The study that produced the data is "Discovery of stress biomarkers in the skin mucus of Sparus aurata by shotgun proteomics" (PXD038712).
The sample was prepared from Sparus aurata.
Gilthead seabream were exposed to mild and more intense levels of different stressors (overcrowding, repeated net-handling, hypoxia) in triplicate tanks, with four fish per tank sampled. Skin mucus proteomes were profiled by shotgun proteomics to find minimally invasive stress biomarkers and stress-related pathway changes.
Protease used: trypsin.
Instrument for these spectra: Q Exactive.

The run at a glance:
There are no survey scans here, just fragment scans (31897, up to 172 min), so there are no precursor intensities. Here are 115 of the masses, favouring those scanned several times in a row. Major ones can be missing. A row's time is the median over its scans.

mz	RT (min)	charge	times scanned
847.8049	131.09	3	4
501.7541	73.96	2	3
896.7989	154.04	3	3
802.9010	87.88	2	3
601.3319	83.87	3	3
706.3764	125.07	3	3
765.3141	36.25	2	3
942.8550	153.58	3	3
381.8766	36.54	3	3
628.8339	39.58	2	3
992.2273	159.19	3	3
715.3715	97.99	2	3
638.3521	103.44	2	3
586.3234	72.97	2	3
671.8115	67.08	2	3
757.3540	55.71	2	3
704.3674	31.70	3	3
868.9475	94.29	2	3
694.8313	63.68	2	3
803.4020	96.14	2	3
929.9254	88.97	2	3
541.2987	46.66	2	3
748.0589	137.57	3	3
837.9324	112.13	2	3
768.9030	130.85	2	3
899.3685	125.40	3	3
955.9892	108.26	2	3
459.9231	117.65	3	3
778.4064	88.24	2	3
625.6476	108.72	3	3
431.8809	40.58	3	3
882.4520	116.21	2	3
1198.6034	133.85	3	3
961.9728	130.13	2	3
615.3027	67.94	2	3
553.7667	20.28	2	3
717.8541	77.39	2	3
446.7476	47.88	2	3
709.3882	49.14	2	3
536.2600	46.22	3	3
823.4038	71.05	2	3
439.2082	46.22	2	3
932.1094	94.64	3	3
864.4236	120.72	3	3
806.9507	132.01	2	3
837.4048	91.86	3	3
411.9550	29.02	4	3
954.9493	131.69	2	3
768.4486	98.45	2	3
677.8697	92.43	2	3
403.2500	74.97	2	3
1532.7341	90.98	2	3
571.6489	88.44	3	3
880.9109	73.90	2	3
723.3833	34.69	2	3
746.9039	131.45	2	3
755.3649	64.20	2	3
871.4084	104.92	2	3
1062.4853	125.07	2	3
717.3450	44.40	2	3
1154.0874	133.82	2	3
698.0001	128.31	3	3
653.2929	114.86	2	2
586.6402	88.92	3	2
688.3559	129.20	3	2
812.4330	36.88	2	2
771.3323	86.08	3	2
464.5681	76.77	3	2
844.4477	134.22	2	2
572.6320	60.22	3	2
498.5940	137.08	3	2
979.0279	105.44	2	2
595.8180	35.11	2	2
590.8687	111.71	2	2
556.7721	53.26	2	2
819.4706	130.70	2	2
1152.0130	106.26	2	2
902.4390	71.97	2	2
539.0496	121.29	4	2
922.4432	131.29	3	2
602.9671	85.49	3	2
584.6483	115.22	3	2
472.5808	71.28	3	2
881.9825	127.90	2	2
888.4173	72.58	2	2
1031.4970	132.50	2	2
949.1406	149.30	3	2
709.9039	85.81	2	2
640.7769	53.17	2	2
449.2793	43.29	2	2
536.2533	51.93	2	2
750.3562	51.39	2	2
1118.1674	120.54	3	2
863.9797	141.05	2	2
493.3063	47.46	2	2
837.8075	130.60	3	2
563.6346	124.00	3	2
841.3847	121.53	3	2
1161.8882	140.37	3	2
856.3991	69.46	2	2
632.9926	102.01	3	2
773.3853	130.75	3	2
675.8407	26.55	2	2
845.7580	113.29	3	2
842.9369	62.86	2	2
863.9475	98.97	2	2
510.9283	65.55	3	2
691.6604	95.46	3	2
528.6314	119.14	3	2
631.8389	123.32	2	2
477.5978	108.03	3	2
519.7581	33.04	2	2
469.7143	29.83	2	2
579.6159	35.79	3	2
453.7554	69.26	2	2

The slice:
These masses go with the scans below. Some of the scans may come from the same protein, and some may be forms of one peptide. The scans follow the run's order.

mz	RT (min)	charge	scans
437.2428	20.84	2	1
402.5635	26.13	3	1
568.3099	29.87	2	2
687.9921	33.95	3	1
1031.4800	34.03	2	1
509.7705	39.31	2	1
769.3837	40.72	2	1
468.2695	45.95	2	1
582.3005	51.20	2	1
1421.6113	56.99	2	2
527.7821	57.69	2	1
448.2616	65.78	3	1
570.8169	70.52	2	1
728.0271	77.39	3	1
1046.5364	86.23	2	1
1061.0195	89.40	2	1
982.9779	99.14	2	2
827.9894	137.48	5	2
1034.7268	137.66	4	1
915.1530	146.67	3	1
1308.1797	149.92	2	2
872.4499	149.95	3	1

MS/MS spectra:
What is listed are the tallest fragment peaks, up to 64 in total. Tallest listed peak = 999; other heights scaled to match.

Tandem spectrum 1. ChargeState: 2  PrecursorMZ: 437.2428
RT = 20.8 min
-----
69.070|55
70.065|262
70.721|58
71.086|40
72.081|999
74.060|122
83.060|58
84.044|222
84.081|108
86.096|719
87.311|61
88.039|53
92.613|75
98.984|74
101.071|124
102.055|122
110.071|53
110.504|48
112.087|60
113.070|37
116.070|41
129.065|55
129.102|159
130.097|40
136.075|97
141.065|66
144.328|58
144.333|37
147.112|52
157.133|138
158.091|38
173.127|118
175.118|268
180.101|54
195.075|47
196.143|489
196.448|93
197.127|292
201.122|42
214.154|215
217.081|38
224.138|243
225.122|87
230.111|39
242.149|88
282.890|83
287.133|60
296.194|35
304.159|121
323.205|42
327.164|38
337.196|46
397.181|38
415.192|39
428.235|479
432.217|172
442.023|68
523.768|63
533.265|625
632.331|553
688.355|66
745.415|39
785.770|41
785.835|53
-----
Fragment annotation:
- immonium V, 72.081
- immonium T, 74.060
- immonium E-H2O, 84.044
- immonium L/I, 86.096
- a1, 101.071
- immonium E, 102.055
- immonium R-NH3, 112.087
- y1-NH3, 158.091
- int VT-CO, 173.127
- y1, 175.118
- int VT, 201.122
- a2, 214.154
- b2-H2O, 224.138
- b2-NH3, 225.122
- int TQ, 230.111
- b2, 242.149
- y2-NH3, 287.133
- y2, 304.159
- b3-H2O, 323.205
- y3-NH3, 415.192
- parent-H2O++, 428.235
- y3, 432.217
- y4, 533.265
- y5, 632.331
- y6, 745.415
Assignment: QLVTQER (99%)

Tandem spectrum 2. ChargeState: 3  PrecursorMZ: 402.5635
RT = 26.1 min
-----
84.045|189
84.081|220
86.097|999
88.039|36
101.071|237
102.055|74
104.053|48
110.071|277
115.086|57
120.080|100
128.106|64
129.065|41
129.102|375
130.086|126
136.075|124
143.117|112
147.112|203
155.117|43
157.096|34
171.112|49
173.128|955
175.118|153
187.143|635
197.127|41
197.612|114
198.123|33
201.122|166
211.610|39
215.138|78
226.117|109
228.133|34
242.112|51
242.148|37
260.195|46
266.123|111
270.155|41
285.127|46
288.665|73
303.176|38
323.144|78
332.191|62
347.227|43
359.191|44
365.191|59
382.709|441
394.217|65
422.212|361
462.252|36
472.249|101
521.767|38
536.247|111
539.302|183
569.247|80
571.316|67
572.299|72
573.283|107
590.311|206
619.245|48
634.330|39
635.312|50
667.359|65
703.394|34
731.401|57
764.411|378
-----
Fragment annotation:
- immonium Q-NH3, 84.045
- immonium L/I, 86.097
- immonium Q, 101.071
- immonium H, 110.071
- int AG, 129.065
- int VA-CO, 143.117
- int VA, 171.112
- a2, 173.128
- y1, 175.118
- int PQ-CO, 198.123
- b2, 201.122
- int PQ, 226.117
- int VQ, 228.133
- int AGI, 242.148
- int QH, 266.123
- y4++, 270.155
- y2, 303.176
- int QHV, 365.191
- y6++, 382.709
- y4, 539.302
- y5, 667.359
- y6, 764.411
Assignment: TVAGIPQHVQR (99%)

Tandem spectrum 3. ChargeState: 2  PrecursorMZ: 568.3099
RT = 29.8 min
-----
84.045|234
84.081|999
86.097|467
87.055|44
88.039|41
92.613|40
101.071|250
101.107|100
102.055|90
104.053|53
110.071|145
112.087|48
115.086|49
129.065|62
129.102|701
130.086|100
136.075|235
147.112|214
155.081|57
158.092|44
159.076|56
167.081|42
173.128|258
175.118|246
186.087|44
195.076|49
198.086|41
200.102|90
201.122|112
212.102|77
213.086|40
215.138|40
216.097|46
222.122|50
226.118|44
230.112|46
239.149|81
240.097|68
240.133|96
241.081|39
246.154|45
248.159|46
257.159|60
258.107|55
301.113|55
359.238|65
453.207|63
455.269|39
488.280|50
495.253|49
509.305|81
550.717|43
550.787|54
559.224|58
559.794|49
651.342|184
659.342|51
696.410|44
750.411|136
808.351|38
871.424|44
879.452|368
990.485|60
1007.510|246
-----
Fragment annotation:
- immonium E-H2O, 84.045
- immonium K-NH3, 84.081
- immonium L/I, 86.097
- immonium Q, 101.071
- a1, 101.107
- immonium E, 102.055
- immonium R-NH3, 112.087
- immonium Y, 136.075
- y1-NH3, 158.092
- y1, 175.118
- b2-H2O, 239.149
- b2-NH3, 240.133
- y2, 246.154
- b2, 257.159
- y3, 359.238
- y4, 488.280
- y8-H2O++, 495.253
- parent-NH3++, 559.794
- y5, 651.342
- y6, 750.411
- y7, 879.452
- y8-NH3, 990.485
- y8, 1007.510
Assignment: KQEVYELAR (99%)

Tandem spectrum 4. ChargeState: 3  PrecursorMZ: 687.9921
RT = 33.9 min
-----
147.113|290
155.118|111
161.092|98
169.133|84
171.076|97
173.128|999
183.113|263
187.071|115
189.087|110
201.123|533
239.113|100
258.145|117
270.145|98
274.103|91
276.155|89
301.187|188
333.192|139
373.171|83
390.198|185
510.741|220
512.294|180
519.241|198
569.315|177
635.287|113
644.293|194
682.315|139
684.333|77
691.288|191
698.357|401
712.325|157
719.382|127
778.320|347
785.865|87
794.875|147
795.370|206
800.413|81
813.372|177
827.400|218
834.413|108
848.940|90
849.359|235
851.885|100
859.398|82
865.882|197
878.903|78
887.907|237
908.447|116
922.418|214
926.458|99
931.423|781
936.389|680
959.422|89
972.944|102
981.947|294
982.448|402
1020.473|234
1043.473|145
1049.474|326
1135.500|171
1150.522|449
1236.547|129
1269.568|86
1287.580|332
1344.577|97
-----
Fragment annotation:
- y1, 147.113
- int TS-CO, 161.092
- int TS-H2O, 171.076
- a2, 173.128
- b2-H2O, 183.113
- int GE, 187.071
- int TS, 189.087
- b2, 201.123
- int HT, 239.113
- y2-H2O, 258.145
- b3-H2O, 270.145
- int SGE, 274.103
- y2, 276.155
- y3-NH3, 373.171
- y3, 390.198
- y4, 519.241
- y12-H2O++, 635.287
- y12++, 644.293
- parent-NH3+++, 682.315
- y6, 691.288
- y7, 778.320
- y15-H2O++, 785.865
- y15++, 794.875
- y15++ isotope, 795.370
- y8, 849.359
- y16++, 859.398
- y17-H2O++, 878.903
- y17++, 887.907
- y18-H2O++, 922.418
- y18++, 931.423
- y9, 936.389
- y19-H2O++, 972.944
- y19++, 981.947
- y19++ isotope, 982.448
- y10, 1049.474
- y11, 1150.522
- y12-H2O, 1269.568
- y12, 1287.580
Assignment: VTSGESTLHTISASGDENEK (99%)

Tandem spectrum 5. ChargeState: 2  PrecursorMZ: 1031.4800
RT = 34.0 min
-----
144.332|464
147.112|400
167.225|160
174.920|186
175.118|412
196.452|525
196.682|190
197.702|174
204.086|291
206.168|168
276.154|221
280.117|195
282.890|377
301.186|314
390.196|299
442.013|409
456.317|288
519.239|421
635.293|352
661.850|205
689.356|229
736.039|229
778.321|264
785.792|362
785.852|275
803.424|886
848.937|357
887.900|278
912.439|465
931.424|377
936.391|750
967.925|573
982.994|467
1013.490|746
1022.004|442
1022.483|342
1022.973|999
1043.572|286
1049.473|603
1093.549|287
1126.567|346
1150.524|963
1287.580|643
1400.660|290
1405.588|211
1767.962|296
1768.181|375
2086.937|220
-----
Same neutral mass as scan 4, in a different charge state and at about the same time. Shared peaks include that scan's y4, y7, y9, y10, y11, y12, y17++ and y18++.
Fragment annotation:
- y1, 147.112
- y2, 276.154
- y3, 390.196
- y4, 519.239
- y12-H2O++, 635.293
- y7, 778.321
- y17++, 887.900
- b9, 912.439
- y18++, 931.424
- y9, 936.391
- b10, 1013.490
- parent-H2O++, 1022.483
- parent-NH3++, 1022.973
- y10, 1049.473
- b11, 1126.567
- y11, 1150.524
- y12, 1287.580
- y13, 1400.660
Assignment: VTSGESTLHTISASGDENEK (99%)

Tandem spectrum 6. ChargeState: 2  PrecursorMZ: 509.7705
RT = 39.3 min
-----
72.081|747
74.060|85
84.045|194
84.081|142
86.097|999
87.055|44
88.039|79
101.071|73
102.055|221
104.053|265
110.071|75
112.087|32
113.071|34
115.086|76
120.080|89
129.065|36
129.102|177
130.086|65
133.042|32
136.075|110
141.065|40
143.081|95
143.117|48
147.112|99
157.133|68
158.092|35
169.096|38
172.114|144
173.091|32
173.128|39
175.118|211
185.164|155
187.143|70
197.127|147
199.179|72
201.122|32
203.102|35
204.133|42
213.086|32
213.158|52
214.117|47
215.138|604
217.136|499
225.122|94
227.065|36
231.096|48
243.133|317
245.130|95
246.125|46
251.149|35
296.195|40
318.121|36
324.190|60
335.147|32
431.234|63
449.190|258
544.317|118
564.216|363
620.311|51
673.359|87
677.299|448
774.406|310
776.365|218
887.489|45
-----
Fragment annotation:
- immonium T, 74.060
- immonium E-H2O, 84.045
- immonium L/I, 86.097
- immonium Q, 101.071
- immonium E, 102.055
- immonium M, 104.053
- immonium R-NH3, 112.087
- y1-NH3, 158.092
- y1, 175.118
- a2, 217.136
- b2, 245.130
- y3, 431.234
- y4, 544.317
- y5, 673.359
- y6, 774.406
- y7, 887.489
Assignment: MLTELQQR (99%)
Probable co-eluting peptide: ELVLDNC(+57.02)R, charge 2, m/z 509.75; its peaks: b2 243.133, y2 335.147, y3 449.190, y4 564.216, y5 677.299, y6 776.365

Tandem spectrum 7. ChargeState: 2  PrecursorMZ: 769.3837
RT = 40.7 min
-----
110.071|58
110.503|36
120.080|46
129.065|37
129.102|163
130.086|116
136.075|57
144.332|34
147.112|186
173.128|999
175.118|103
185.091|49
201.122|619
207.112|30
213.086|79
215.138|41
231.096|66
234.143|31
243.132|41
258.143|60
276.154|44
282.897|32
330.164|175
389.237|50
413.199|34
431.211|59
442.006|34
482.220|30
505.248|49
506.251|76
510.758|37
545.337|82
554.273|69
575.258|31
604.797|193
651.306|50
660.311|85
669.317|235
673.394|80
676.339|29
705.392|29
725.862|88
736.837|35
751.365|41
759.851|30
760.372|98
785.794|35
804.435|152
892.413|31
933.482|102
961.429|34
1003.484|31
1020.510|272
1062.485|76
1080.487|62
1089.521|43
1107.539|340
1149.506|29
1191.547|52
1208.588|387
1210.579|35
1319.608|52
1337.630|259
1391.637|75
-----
Fragment annotation:
- y1-H2O, 129.102
- y1-NH3, 130.086
- y1, 147.112
- a2, 173.128
- b2, 201.122
- int ET-H2O, 213.086
- int LE-CO, 215.138
- int ET, 231.096
- int LE, 243.132
- y2-H2O, 258.143
- y2, 276.154
- b3, 330.164
- y3, 389.237
- b4-H2O, 413.199
- b4, 431.211
- y8++, 510.758
- y4, 545.337
- y9++, 554.273
- b10++, 575.258
- y10++, 604.797
- y11-H2O++, 660.311
- y11++, 669.317
- y5, 673.394
- y12++, 725.862
- parent-H2O++, 760.372
- y6, 804.435
- y7, 933.482
- y8-NH3, 1003.484
- y8, 1020.510
- y9-H2O, 1089.521
- y9, 1107.539
- b10, 1149.506
- y10, 1208.588
- y11-H2O, 1319.608
- y11, 1337.630
- b12, 1391.637
Assignment: SLETSSEMQRLEK (99%)

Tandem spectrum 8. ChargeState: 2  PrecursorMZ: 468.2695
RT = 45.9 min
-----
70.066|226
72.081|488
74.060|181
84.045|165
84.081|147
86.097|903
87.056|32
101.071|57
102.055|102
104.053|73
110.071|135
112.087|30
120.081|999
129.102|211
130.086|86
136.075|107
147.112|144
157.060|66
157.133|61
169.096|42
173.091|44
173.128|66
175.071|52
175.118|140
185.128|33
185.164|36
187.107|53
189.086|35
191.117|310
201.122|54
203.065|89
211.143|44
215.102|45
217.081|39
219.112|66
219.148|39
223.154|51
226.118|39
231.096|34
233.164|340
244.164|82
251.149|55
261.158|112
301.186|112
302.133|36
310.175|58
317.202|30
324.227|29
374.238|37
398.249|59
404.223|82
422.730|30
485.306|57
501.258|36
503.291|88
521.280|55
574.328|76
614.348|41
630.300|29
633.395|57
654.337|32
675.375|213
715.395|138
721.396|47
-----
Fragment annotation:
- immonium V, 72.081
- immonium T, 74.060
- immonium L/I, 86.097
- immonium R-NH3, 112.087
- immonium F, 120.081
- int VS-H2O, 169.096
- int TA, 173.091
- y1, 175.118
- int VS, 187.107
- a2, 233.164
- b2, 261.158
- y4, 404.223
- y5, 503.291
- y6, 574.328
- y7, 675.375
Assignment: FLTAVSAAR (99%)

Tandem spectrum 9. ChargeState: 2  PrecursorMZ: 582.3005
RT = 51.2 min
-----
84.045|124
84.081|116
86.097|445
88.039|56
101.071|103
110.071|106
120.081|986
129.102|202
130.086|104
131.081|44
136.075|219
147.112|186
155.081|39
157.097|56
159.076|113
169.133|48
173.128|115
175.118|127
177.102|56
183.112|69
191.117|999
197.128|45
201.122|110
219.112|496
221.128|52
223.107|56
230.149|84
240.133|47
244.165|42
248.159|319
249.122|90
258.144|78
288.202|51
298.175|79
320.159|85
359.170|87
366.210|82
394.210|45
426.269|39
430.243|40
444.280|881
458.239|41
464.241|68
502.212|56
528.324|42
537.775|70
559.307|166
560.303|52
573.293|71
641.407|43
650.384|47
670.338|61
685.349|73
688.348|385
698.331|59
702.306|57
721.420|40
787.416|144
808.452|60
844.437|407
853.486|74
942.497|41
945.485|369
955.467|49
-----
Fragment annotation:
- immonium E-H2O, 84.045
- immonium K-NH3, 84.081
- immonium D, 88.039
- immonium F, 120.081
- y1-H2O, 129.102
- y1-NH3, 130.086
- int TG-CO, 131.081
- y1, 147.112
- int GV, 157.097
- int TG, 159.076
- int PV-CO, 169.133
- int VT-CO, 173.128
- int VT-H2O, 183.112
- a2, 191.117
- int PV, 197.128
- int VT, 201.122
- b2, 219.112
- int FT-CO, 221.128
- y2-H2O, 230.149
- int TGV-H2O, 240.133
- y2, 248.159
- int FT, 249.122
- int TGV, 258.144
- int PVT, 298.175
- b3, 320.159
- b4-H2O, 359.170
- y7++, 394.210
- y4-H2O, 426.269
- y4, 444.280
- b5-H2O, 458.239
- y9-H2O++, 464.241
- y10-H2O++, 537.775
- y5, 559.307
- parent-H2O++, 573.293
- y6-H2O, 670.338
- y6, 688.348
- b7-H2O, 702.306
- y7, 787.416
- y8, 844.437
- y9, 945.485
Assignment: AFTGVEDPVTK (99%)

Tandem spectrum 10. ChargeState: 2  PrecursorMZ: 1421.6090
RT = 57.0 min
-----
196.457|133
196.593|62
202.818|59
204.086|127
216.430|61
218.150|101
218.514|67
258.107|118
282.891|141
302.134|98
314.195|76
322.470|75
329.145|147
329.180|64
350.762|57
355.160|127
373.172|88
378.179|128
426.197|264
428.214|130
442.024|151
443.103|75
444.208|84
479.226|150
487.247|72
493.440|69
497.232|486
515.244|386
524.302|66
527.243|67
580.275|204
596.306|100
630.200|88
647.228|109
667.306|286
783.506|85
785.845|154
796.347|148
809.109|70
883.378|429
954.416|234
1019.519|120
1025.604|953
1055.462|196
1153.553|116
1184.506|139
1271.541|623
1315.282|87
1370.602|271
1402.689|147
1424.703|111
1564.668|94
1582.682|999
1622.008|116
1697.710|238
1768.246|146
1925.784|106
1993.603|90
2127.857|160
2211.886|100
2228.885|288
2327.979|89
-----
Fragment annotation:
- y2, 218.150
- int DAA, 258.107
- b3, 302.134
- int DAAA, 329.145
- b4-H2O, 355.160
- b4, 373.172
- y3, 378.179
- b5-H2O, 426.197
- b5, 444.208
- y4, 479.226
- a6, 487.247
- b6-H2O, 497.232
- b6, 515.244
- y5, 580.275
- b7-H2O, 596.306
- y6, 667.306
- y7, 796.347
- y8, 883.378
- y9, 954.416
- y10, 1055.462
- y11, 1184.506
- y12, 1271.541
- y13, 1370.602
- y15-H2O, 1564.668
- y15, 1582.682
- y16, 1697.710
- y18, 1925.784
- y20, 2127.857
- y21-NH3, 2211.886
- y21, 2228.885
- y22, 2327.979
Assignment: SVDAAAVTSDNNDPDVSETASESTTC(+57.02)AK (99%)

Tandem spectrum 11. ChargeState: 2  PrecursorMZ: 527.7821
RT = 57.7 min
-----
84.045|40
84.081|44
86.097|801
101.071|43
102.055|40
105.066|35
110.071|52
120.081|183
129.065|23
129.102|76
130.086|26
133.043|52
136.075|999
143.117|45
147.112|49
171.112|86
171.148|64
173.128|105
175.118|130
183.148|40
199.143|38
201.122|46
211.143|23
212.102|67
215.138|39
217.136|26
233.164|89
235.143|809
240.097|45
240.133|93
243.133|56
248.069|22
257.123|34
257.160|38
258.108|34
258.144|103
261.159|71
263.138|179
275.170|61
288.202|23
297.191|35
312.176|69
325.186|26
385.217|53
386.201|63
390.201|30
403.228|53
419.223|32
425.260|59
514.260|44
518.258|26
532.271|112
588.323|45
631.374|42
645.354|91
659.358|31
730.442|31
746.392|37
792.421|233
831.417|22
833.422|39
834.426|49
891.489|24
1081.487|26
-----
Fragment annotation:
- immonium E-H2O, 84.045
- immonium K-NH3, 84.081
- immonium L/I, 86.097
- immonium Q, 101.071
- immonium E, 102.055
- immonium F, 120.081
- y1-H2O, 129.102
- y1-NH3, 130.086
- immonium Y, 136.075
- y1, 147.112
- int LE-CO, 215.138
- int FL-CO, 233.164
- a2, 235.143
- int EQ-H2O, 240.097
- int LE, 243.133
- int QQ, 257.123
- y2-H2O, 257.160
- int EQ, 258.108
- y2-NH3, 258.144
- int FL, 261.159
- b2, 263.138
- y2, 275.170
- y3-H2O, 385.217
- y3-NH3, 386.201
- int FLE, 390.201
- y3, 403.228
- y4-H2O, 514.260
- int FLEQ, 518.258
- y4, 532.271
- y5, 645.354
- y6, 792.421
- y7, 891.489
Assignment: YVFLEQQK (99%)
Probable co-eluting peptide: LGSLESC(+57.02)SSAYLHR, charge 3, m/z 527.26; its peaks: b2 171.112, y1 175.118, y2 312.176, y3 425.260, y4 588.323, y5 659.358, y6 746.392, y7 833.422

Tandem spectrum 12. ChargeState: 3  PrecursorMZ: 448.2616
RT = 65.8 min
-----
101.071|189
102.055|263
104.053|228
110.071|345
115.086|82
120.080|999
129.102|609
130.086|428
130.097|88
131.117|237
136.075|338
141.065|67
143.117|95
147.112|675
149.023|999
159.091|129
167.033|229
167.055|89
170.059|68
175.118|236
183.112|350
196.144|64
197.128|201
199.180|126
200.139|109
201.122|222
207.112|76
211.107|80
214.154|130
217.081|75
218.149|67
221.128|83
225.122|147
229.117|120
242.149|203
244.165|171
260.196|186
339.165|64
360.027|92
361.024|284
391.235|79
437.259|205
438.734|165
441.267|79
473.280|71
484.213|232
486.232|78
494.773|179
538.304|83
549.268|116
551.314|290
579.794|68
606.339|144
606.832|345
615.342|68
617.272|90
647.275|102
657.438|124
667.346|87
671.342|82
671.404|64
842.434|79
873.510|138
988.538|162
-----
Fragment annotation:
- immonium Q, 101.071
- immonium E, 102.055
- y1-H2O, 129.102
- y1-NH3, 130.086
- y1, 147.112
- a2, 214.154
- b2-NH3, 225.122
- b2, 242.149
- y2, 260.196
- y7++, 437.259
- y8++, 494.773
- y9++, 551.314
- y10-H2O++, 606.339
- y10-NH3++, 606.832
- y10++, 615.342
- y5, 657.438
- y7, 873.510
- y8, 988.538
Assignment: IQLDSELRQIK (99%)

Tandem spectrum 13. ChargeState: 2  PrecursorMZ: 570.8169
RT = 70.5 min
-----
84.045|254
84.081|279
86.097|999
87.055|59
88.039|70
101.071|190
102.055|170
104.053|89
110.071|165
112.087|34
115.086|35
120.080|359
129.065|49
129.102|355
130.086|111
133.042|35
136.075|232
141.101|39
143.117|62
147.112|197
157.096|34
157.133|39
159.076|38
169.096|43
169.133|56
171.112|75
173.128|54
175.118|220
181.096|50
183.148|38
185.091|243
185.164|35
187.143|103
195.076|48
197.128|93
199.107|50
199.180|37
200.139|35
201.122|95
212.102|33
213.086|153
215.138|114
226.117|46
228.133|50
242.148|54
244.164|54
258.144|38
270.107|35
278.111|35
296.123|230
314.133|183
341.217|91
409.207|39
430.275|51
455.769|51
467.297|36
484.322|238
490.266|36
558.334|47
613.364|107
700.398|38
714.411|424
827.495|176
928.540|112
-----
Fragment annotation:
- immonium E-H2O, 84.045
- immonium L/I, 86.097
- a1, 88.039
- immonium E, 102.055
- immonium R-NH3, 112.087
- int PV-CO, 169.133
- int PT-CO, 171.112
- y1, 175.118
- int PT-H2O, 181.096
- a2, 185.091
- int TL-CO, 187.143
- b2-H2O, 195.076
- int PV, 197.128
- int PT, 199.107
- b2, 213.086
- int TL, 215.138
- b3-H2O, 296.123
- b3, 314.133
- b4-H2O, 409.207
- y8-H2O++, 455.769
- y4-NH3, 467.297
- y4, 484.322
- y5, 613.364
- y6, 714.411
- y7, 827.495
- y8, 928.540
Assignment: DPTLTEPVIR (99%)

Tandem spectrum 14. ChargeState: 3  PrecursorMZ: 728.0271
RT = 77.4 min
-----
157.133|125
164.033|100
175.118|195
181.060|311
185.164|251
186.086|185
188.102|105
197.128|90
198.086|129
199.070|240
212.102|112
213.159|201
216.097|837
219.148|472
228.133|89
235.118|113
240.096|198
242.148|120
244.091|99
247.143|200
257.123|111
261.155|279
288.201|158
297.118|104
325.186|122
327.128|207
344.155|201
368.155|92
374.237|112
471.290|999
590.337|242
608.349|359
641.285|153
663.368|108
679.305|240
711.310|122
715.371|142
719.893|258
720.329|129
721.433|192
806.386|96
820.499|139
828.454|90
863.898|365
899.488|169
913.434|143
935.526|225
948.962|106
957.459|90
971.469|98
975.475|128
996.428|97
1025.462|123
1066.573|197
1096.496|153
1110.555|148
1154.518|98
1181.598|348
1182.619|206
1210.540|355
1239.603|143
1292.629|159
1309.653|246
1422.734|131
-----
Fragment annotation:
- int VI-CO, 185.164
- int QG, 186.086
- a2, 188.102
- b2-H2O, 198.086
- b2-NH3, 199.070
- int VI, 213.159
- b2, 216.097
- int NL, 228.133
- int HP, 235.118
- int LQ, 242.148
- int QD, 244.091
- int QQ, 257.123
- y2, 261.155
- int PLN, 325.186
- b3-NH3, 327.128
- b3, 344.155
- y3, 374.237
- y4, 471.290
- y5, 608.349
- y6, 721.433
- y7, 820.499
- y8, 935.526
- y18-NH3++, 975.475
- y9, 1066.573
- y10, 1181.598
- y11-NH3, 1292.629
- y11, 1309.653
- y12, 1422.734
Assignment: SQQGASSNLQDMDVIHPLNK (90%)

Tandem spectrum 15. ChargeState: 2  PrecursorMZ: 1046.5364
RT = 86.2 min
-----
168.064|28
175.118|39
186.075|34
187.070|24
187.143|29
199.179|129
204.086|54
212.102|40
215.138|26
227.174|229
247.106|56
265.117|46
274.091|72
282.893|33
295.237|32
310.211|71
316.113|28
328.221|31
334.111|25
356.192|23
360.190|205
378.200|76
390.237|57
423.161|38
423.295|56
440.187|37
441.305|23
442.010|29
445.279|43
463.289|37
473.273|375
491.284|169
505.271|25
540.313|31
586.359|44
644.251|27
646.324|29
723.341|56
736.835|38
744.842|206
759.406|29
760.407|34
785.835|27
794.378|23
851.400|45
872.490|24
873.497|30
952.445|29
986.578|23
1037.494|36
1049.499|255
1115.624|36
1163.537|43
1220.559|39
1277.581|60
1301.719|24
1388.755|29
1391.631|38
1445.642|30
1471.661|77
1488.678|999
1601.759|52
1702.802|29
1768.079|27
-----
Fragment annotation:
- y1, 175.118
- int TI-CO, 187.143
- a2, 199.179
- int PN, 212.102
- int TI, 215.138
- b2, 227.174
- int YT-H2O, 247.106
- int YT, 265.117
- int LYT-H2O, 360.190
- int LYT, 378.200
- b3, 390.237
- int PNGGN, 440.187
- a4, 463.289
- b4-H2O, 473.273
- b4, 491.284
- y4, 505.271
- b5-H2O, 586.359
- y6, 723.341
- y15++, 744.842
- y7, 794.378
- y8, 851.400
- b8, 872.490
- y9, 952.445
- y10, 1049.499
- y11, 1163.537
- y12, 1220.559
- y13, 1277.581
- y14, 1391.631
- y15-NH3, 1471.661
- y15, 1488.678
- y16, 1601.759
- y17, 1702.802
Assignment: ILYTIPNGGNPTGASMTTQR (90%)

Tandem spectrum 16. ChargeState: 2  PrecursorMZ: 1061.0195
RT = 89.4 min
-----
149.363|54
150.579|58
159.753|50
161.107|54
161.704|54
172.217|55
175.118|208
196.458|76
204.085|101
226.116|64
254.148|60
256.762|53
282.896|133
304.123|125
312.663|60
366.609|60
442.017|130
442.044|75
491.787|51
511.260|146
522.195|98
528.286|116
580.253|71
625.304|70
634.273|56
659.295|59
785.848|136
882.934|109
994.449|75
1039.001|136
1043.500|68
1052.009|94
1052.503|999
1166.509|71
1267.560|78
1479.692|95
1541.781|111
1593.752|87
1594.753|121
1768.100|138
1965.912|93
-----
Fragment annotation:
- y1, 175.118
- int PAG, 226.116
- y6-NH3, 511.260
- y6, 528.286
- b4, 580.253
- y7-NH3, 625.304
- b11++, 634.273
- parent-H2O++, 1052.009
- parent-NH3++, 1052.503
- b11, 1267.560
- b13, 1479.692
- y16, 1541.781
- b14, 1593.752
- b14 isotope, 1594.753
Assignment: RYMEAQC(+57.02)LTGGLVNPAGAGR (90%)

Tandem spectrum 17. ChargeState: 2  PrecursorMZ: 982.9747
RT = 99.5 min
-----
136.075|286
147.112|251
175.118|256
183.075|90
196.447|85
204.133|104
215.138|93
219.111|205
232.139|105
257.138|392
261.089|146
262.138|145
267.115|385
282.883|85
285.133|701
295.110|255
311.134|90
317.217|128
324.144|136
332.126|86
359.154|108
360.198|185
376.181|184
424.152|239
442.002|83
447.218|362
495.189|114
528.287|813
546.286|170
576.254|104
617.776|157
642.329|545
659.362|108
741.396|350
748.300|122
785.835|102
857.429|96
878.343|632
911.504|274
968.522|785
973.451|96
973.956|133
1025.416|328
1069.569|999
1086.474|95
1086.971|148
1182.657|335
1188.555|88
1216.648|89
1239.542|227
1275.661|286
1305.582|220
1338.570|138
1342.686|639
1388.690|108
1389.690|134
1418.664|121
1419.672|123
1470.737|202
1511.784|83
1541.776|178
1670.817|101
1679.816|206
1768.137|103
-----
Compared with scan 16, the neutral mass is about 156.09 Da lighter. Recurring here: scan 16's y1, y6 and y16.
Fragment annotation:
- immonium Y, 136.075
- y1, 175.118
- int LT, 215.138
- y2, 232.139
- int ME, 261.089
- a2, 267.115
- b2, 295.110
- int MEA, 332.126
- y4, 360.198
- b3, 424.152
- b4, 495.189
- y6, 528.287
- y7, 642.329
- y8, 741.396
- b7-H2O, 878.343
- y10, 911.504
- y11, 968.522
- parent-H2O++, 973.956
- y12, 1069.569
- y13, 1182.657
- b12-H2O, 1305.582
- y14, 1342.686
- y15, 1470.737
- y16, 1541.776
- y17, 1670.817
Assignment: YMEAQC(+57.02)LTGGLVNPAGAGR (90%)

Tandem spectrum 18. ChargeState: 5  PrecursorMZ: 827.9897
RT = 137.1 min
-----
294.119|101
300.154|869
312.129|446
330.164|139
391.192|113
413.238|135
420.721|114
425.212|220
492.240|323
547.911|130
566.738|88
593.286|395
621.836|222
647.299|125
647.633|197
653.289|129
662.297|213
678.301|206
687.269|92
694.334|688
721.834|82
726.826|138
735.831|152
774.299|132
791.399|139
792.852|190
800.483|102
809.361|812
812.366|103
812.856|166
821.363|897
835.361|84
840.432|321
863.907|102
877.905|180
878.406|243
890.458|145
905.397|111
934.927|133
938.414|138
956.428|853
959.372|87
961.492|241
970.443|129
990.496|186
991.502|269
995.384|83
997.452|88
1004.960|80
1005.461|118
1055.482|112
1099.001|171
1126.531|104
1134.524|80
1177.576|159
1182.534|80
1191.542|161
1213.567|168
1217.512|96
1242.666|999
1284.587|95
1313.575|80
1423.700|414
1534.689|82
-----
Fragment annotation:
- b3-H2O, 294.119
- b3, 312.129
- y3, 391.192
- b4, 425.212
- y4, 492.240
- b16+++, 547.911
- y5, 593.286
- b19+++, 647.299
- b19+++ isotope, 647.633
- b13-H2O++, 653.289
- b13++, 662.297
- y6, 694.334
- b14-H2O++, 726.826
- b14++, 735.831
- b15++, 792.852
- y7, 809.361
- b16-NH3++, 812.856
- b16++, 821.363
- b17++, 877.905
- b17++ isotope, 878.406
- b18++, 934.927
- y8-H2O, 938.414
- y8, 956.428
- b19++, 970.443
- y18++, 1004.960
- y18++ isotope, 1005.461
- y19++, 1055.482
- y20++, 1099.001
- y10, 1126.531
- y21++, 1134.524
- y22-H2O++, 1182.534
- y22++, 1191.542
- y11, 1213.567
- y13, 1423.700
Assignment: SSHISLNTHDSGSFNGLNASTGDEHFPISGIFDTTTESR (90%)

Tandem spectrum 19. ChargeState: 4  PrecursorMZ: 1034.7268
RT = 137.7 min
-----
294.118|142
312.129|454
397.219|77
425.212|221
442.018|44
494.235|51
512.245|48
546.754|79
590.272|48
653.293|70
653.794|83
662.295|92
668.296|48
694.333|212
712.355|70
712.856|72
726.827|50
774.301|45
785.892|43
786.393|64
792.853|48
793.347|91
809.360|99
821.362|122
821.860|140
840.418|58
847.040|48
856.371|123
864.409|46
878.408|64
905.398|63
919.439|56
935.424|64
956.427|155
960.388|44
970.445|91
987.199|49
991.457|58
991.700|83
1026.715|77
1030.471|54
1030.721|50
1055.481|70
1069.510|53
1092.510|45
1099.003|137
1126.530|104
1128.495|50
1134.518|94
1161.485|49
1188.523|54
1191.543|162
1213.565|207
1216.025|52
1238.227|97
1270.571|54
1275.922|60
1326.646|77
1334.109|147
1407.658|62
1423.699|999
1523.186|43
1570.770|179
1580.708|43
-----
The same neutral mass as scan 18, at another charge. Recurring here: that scan's y8, y10, y11, y13, y19++, y20++, y21++ and y22++.
Fragment annotation:
- b3-H2O, 294.118
- b3, 312.129
- a4, 397.219
- b4, 425.212
- b5-H2O, 494.235
- b5, 512.245
- b10++, 546.754
- b11++, 590.272
- b13-H2O++, 653.293
- b13-H2O++ isotope, 653.794
- b13++, 662.295
- y6, 694.333
- y13++, 712.355
- y13++ isotope, 712.856
- b14-H2O++, 726.827
- y14++, 785.892
- y14++ isotope, 786.393
- b15++, 792.853
- y7, 809.360
- b16++, 821.362
- b16++ isotope, 821.860
- b8, 840.418
- y8, 956.427
- b19++, 970.445
- parent-NH3++++, 1030.471
- parent-NH3++++ isotope, 1030.721
- y19++, 1055.481
- y9, 1069.510
- b10, 1092.510
- y20++, 1099.003
- y10, 1126.530
- y21++, 1134.518
- y22++, 1191.543
- y11, 1213.565
- y12, 1326.646
- y13, 1423.699
- y14, 1570.770
Assignment: SSHISLNTHDSGSFNGLNASTGDEHFPISGIFDTTTESR (99%)

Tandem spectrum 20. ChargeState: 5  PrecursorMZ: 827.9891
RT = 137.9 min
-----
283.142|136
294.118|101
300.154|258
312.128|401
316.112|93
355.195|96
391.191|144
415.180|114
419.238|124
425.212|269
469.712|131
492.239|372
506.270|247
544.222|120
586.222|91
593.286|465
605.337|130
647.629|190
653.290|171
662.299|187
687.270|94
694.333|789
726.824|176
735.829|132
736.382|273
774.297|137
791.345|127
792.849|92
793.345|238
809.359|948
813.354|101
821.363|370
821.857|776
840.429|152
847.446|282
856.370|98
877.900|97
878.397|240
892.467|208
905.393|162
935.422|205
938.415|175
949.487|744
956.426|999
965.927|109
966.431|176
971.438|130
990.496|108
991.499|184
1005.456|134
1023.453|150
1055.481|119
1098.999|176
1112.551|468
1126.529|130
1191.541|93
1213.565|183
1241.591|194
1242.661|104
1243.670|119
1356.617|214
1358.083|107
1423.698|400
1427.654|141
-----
Same precursor as scan 18. The peaks in common include scan 18's y7, y8, y10, y11, y13, y19++, y20++ and y22++.
Fragment annotation:
- b3-H2O, 294.118
- b3, 312.128
- int PISG, 355.195
- y3, 391.191
- b4, 425.212
- y8-H2O++, 469.712
- y4, 492.239
- y5, 593.286
- b13-H2O++, 653.290
- b13++, 662.299
- y6, 694.333
- b14-H2O++, 726.824
- b14++, 735.829
- y7-H2O, 791.345
- b15++, 792.849
- y7, 809.359
- b16++, 821.363
- b17++, 877.900
- y8-H2O, 938.415
- y8, 956.426
- y19++, 1055.481
- y20++, 1098.999
- y10, 1126.529
- y22++, 1191.541
- y11, 1213.565
- y13, 1423.698
Assignment: SSHISLNTHDSGSFNGLNASTGDEHFPISGIFDTTTESR (90%)

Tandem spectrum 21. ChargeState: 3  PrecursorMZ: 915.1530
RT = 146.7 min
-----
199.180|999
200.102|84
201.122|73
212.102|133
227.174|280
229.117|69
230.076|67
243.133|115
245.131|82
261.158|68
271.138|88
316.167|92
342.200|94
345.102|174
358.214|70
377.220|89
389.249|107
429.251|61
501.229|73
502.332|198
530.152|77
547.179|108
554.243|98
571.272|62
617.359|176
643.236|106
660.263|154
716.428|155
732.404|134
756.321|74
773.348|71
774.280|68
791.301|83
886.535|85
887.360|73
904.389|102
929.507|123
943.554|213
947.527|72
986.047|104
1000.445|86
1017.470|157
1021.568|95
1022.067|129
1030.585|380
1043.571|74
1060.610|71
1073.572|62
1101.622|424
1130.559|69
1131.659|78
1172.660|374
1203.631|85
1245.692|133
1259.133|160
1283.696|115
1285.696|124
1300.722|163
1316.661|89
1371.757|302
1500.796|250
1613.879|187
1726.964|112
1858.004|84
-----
Fragment annotation:
- a2, 199.180
- int AQ, 200.102
- int ID-CO, 201.122
- b2, 227.174
- int ID, 229.117
- int DN, 230.076
- int LE, 243.133
- int LM, 245.131
- int AQA, 271.138
- int MAL, 316.167
- b3, 342.200
- int DND, 345.102
- int LML, 358.214
- y3, 389.249
- int ALML, 429.251
- y4, 502.332
- b5-NH3, 554.243
- b5, 571.272
- y5, 617.359
- y6, 716.428
- b7-NH3, 756.321
- b7, 773.348
- y8, 886.535
- y18++, 929.507
- y9, 943.554
- y19++, 986.047
- b9-NH3, 1000.445
- b9, 1017.470
- y20++, 1021.568
- y20++ isotope, 1022.067
- y10, 1030.585
- y11, 1101.622
- b10, 1130.559
- y12, 1172.660
- y24++, 1259.133
- y13-NH3, 1283.696
- y13, 1300.722
- y14, 1371.757
- y15, 1500.796
- y16, 1613.879
- y17, 1726.964
- y18, 1858.004
Assignment: LIDNDMALMLLEAQAASGGIVDLNKK (99%)

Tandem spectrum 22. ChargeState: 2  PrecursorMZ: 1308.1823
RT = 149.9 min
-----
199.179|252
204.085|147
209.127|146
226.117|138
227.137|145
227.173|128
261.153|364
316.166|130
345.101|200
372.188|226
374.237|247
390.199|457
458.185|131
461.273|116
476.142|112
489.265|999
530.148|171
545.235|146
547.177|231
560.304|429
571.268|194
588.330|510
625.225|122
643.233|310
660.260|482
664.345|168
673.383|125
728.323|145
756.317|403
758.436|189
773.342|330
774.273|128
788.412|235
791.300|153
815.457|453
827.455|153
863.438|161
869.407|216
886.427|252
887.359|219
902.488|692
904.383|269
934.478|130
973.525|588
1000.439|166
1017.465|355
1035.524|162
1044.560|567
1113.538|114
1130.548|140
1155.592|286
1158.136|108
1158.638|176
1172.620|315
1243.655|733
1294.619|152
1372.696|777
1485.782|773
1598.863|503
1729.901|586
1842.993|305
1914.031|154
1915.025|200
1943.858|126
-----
Against scan 21, this peptide measures about 128.09 Da lighter. Shared peaks include that scan's b2, b5, b7, b9 and b10. Shifted by that mass: scan 21's y4 to 374.237 (y3 here), y5 to 489.265 (y4 here), y6 to 588.330 (y5 here), y8 to 758.436 (y7 here), y9 to 815.457 (y8 here).
Fragment annotation:
- a2, 199.179
- b2, 227.173
- y2, 261.153
- int MAL, 316.166
- int DND, 345.101
- y3, 374.237
- int IDND, 458.185
- int DNDM, 476.142
- y4, 489.265
- b5, 571.268
- y5, 588.330
- b7-NH3, 756.317
- y7, 758.436
- b7, 773.342
- y8, 815.457
- b8-NH3, 869.407
- b8, 886.427
- y9, 902.488
- y10, 973.525
- b9-NH3, 1000.439
- b9, 1017.465
- y11, 1044.560
- b10, 1130.548
- y12-NH3, 1155.592
- y12, 1172.620
- y15, 1485.782
- y16, 1598.863
- y17, 1729.901
- y18, 1842.993
- y19, 1914.031
- y19 isotope, 1915.025
Assignment: LIDNDMALMLLEAQAASGGIVDLNK (90%)

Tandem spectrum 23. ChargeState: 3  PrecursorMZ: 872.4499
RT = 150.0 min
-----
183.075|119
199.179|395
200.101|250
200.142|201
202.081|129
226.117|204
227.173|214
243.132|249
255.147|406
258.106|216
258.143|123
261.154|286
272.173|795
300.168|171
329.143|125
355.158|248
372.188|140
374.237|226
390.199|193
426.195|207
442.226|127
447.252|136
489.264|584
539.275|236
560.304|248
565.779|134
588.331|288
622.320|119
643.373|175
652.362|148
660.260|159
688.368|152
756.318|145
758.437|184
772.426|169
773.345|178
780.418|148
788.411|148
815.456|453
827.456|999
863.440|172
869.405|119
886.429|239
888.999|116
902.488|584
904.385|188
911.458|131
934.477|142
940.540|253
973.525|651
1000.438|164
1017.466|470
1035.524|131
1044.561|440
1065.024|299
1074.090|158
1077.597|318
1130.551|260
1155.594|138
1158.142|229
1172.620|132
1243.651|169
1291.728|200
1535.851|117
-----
The same neutral mass as scan 22, at another charge and at about the same time. Shared peaks include that scan's y4, y5, y7, y8, y9, y10, y11 and y12.
Fragment annotation:
- a2, 199.179
- int AQ, 200.101
- int SGG, 202.081
- b2, 227.173
- int LE, 243.132
- y2, 261.154
- int EAQ, 329.143
- y3, 374.237
- int LEAQ, 442.226
- y4, 489.264
- y5, 588.331
- b7-NH3, 756.318
- y7, 758.437
- b7, 773.345
- y8, 815.456
- b8-NH3, 869.405
- b8, 886.429
- y9, 902.488
- y10, 973.525
- b9-NH3, 1000.438
- b9, 1017.466
- y11, 1044.561
- b10, 1130.551
- y12-NH3, 1155.594
- y12, 1172.620
Assignment: LIDNDMALMLLEAQAASGGIVDLNK (99%)
Probable co-eluting peptide: WLPAGEALLQMITIHLPSPVTAQK, charge 3, m/z 872.15; its peaks: b2 300.168, y4 447.252, y6 643.373, y8 827.456, y9 940.540, y10 1077.597, y12 1291.728, y14 1535.851

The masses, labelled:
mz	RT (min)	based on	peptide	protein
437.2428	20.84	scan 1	QLVTQER	Envoplakin-like (A0A671TZM8)
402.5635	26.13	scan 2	TVAGIPQHVQR	Proteoglycan 4-like (A0A671XEP0)
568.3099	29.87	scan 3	KQEVYELAR	AADAT
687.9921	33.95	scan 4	VTSGESTLHTISASGDENEK	Proteoglycan 4-like (A0A671XEP0)
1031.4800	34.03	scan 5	VTSGESTLHTISASGDENEK	Proteoglycan 4-like (A0A671XEP0)
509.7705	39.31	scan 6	MLTELQQR	AADAT
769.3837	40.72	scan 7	SLETSSEMQRLEK	Envoplakin-like (A0A671TZM8)
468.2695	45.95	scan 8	FLTAVSAAR	AADAT
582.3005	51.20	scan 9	AFTGVEDPVTK	Envoplakin-like (A0A671TZM8)
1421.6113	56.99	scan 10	SVDAAAVTSDNNDPDVSETASESTTC(+57.02)AK	PPP2R5A
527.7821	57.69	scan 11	YVFLEQQK	Envoplakin-like (A0A671TZM8)
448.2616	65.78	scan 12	IQLDSELRQIK	Envoplakin-like (A0A671TZM8)
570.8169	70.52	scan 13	DPTLTEPVIR	PPP2R5A
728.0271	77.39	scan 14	SQQGASSNLQDMDVIHPLNK	Proteoglycan 4-like (A0A671XEP0)
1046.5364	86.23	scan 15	ILYTIPNGGNPTGASMTTQR	AADAT
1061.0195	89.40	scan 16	RYMEAQC(+57.02)LTGGLVNPAGAGR	Envoplakin-like (A0A671TZM8)
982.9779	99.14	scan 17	YMEAQC(+57.02)LTGGLVNPAGAGR	Envoplakin-like (A0A671TZM8)
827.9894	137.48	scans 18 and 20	SSHISLNTHDSGSFNGLNASTGDEHFPISGIFDTTTESR	Envoplakin-like (A0A671TZM8)
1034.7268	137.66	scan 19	SSHISLNTHDSGSFNGLNASTGDEHFPISGIFDTTTESR	Envoplakin-like (A0A671TZM8)
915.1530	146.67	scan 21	LIDNDMALMLLEAQAASGGIVDLNKK	Envoplakin-like (A0A671TZM8)
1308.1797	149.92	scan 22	LIDNDMALMLLEAQAASGGIVDLNK	Envoplakin-like (A0A671TZM8)
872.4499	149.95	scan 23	LIDNDMALMLLEAQAASGGIVDLNK	Envoplakin-like (A0A671TZM8)

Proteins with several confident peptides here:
- Scans 1, 7, 9, 11, 12, 16, 17, 18, 19, 20, 21, 22 and 23: 10 peptides of Envoplakin-like (LOC115575925, A0A671TZM8). These scans cover residues 1037-1044, 1112-1122, 1218-1224, 1304-1316, 1473-1511, 1522-1547, 1575-1585 and 1606-1625 of its 1709 residues.
- Scans 2, 4, 5 and 14: 3 peptides of Proteoglycan 4-like (LOC115566136, A0A671XEP0). These scans cover residues 228-238, 278-297 and 551-570 of its 1717 residues.
- Scans 3, 6, 8 and 15: 4 peptides of Kynurenine/alpha-aminoadipate aminotransferase, mitochondrial (AADAT, A0A671W152). These scans cover residues 6-14, 21-28 and 191-219 of its 448 residues.
- Scans 10 and 13: 2 peptides of Serine/threonine protein phosphatase 2A regulatory subunit (PPP2R5A, A0A671VE42). These scans cover residues 292-301 and 494-521 of its 521 residues.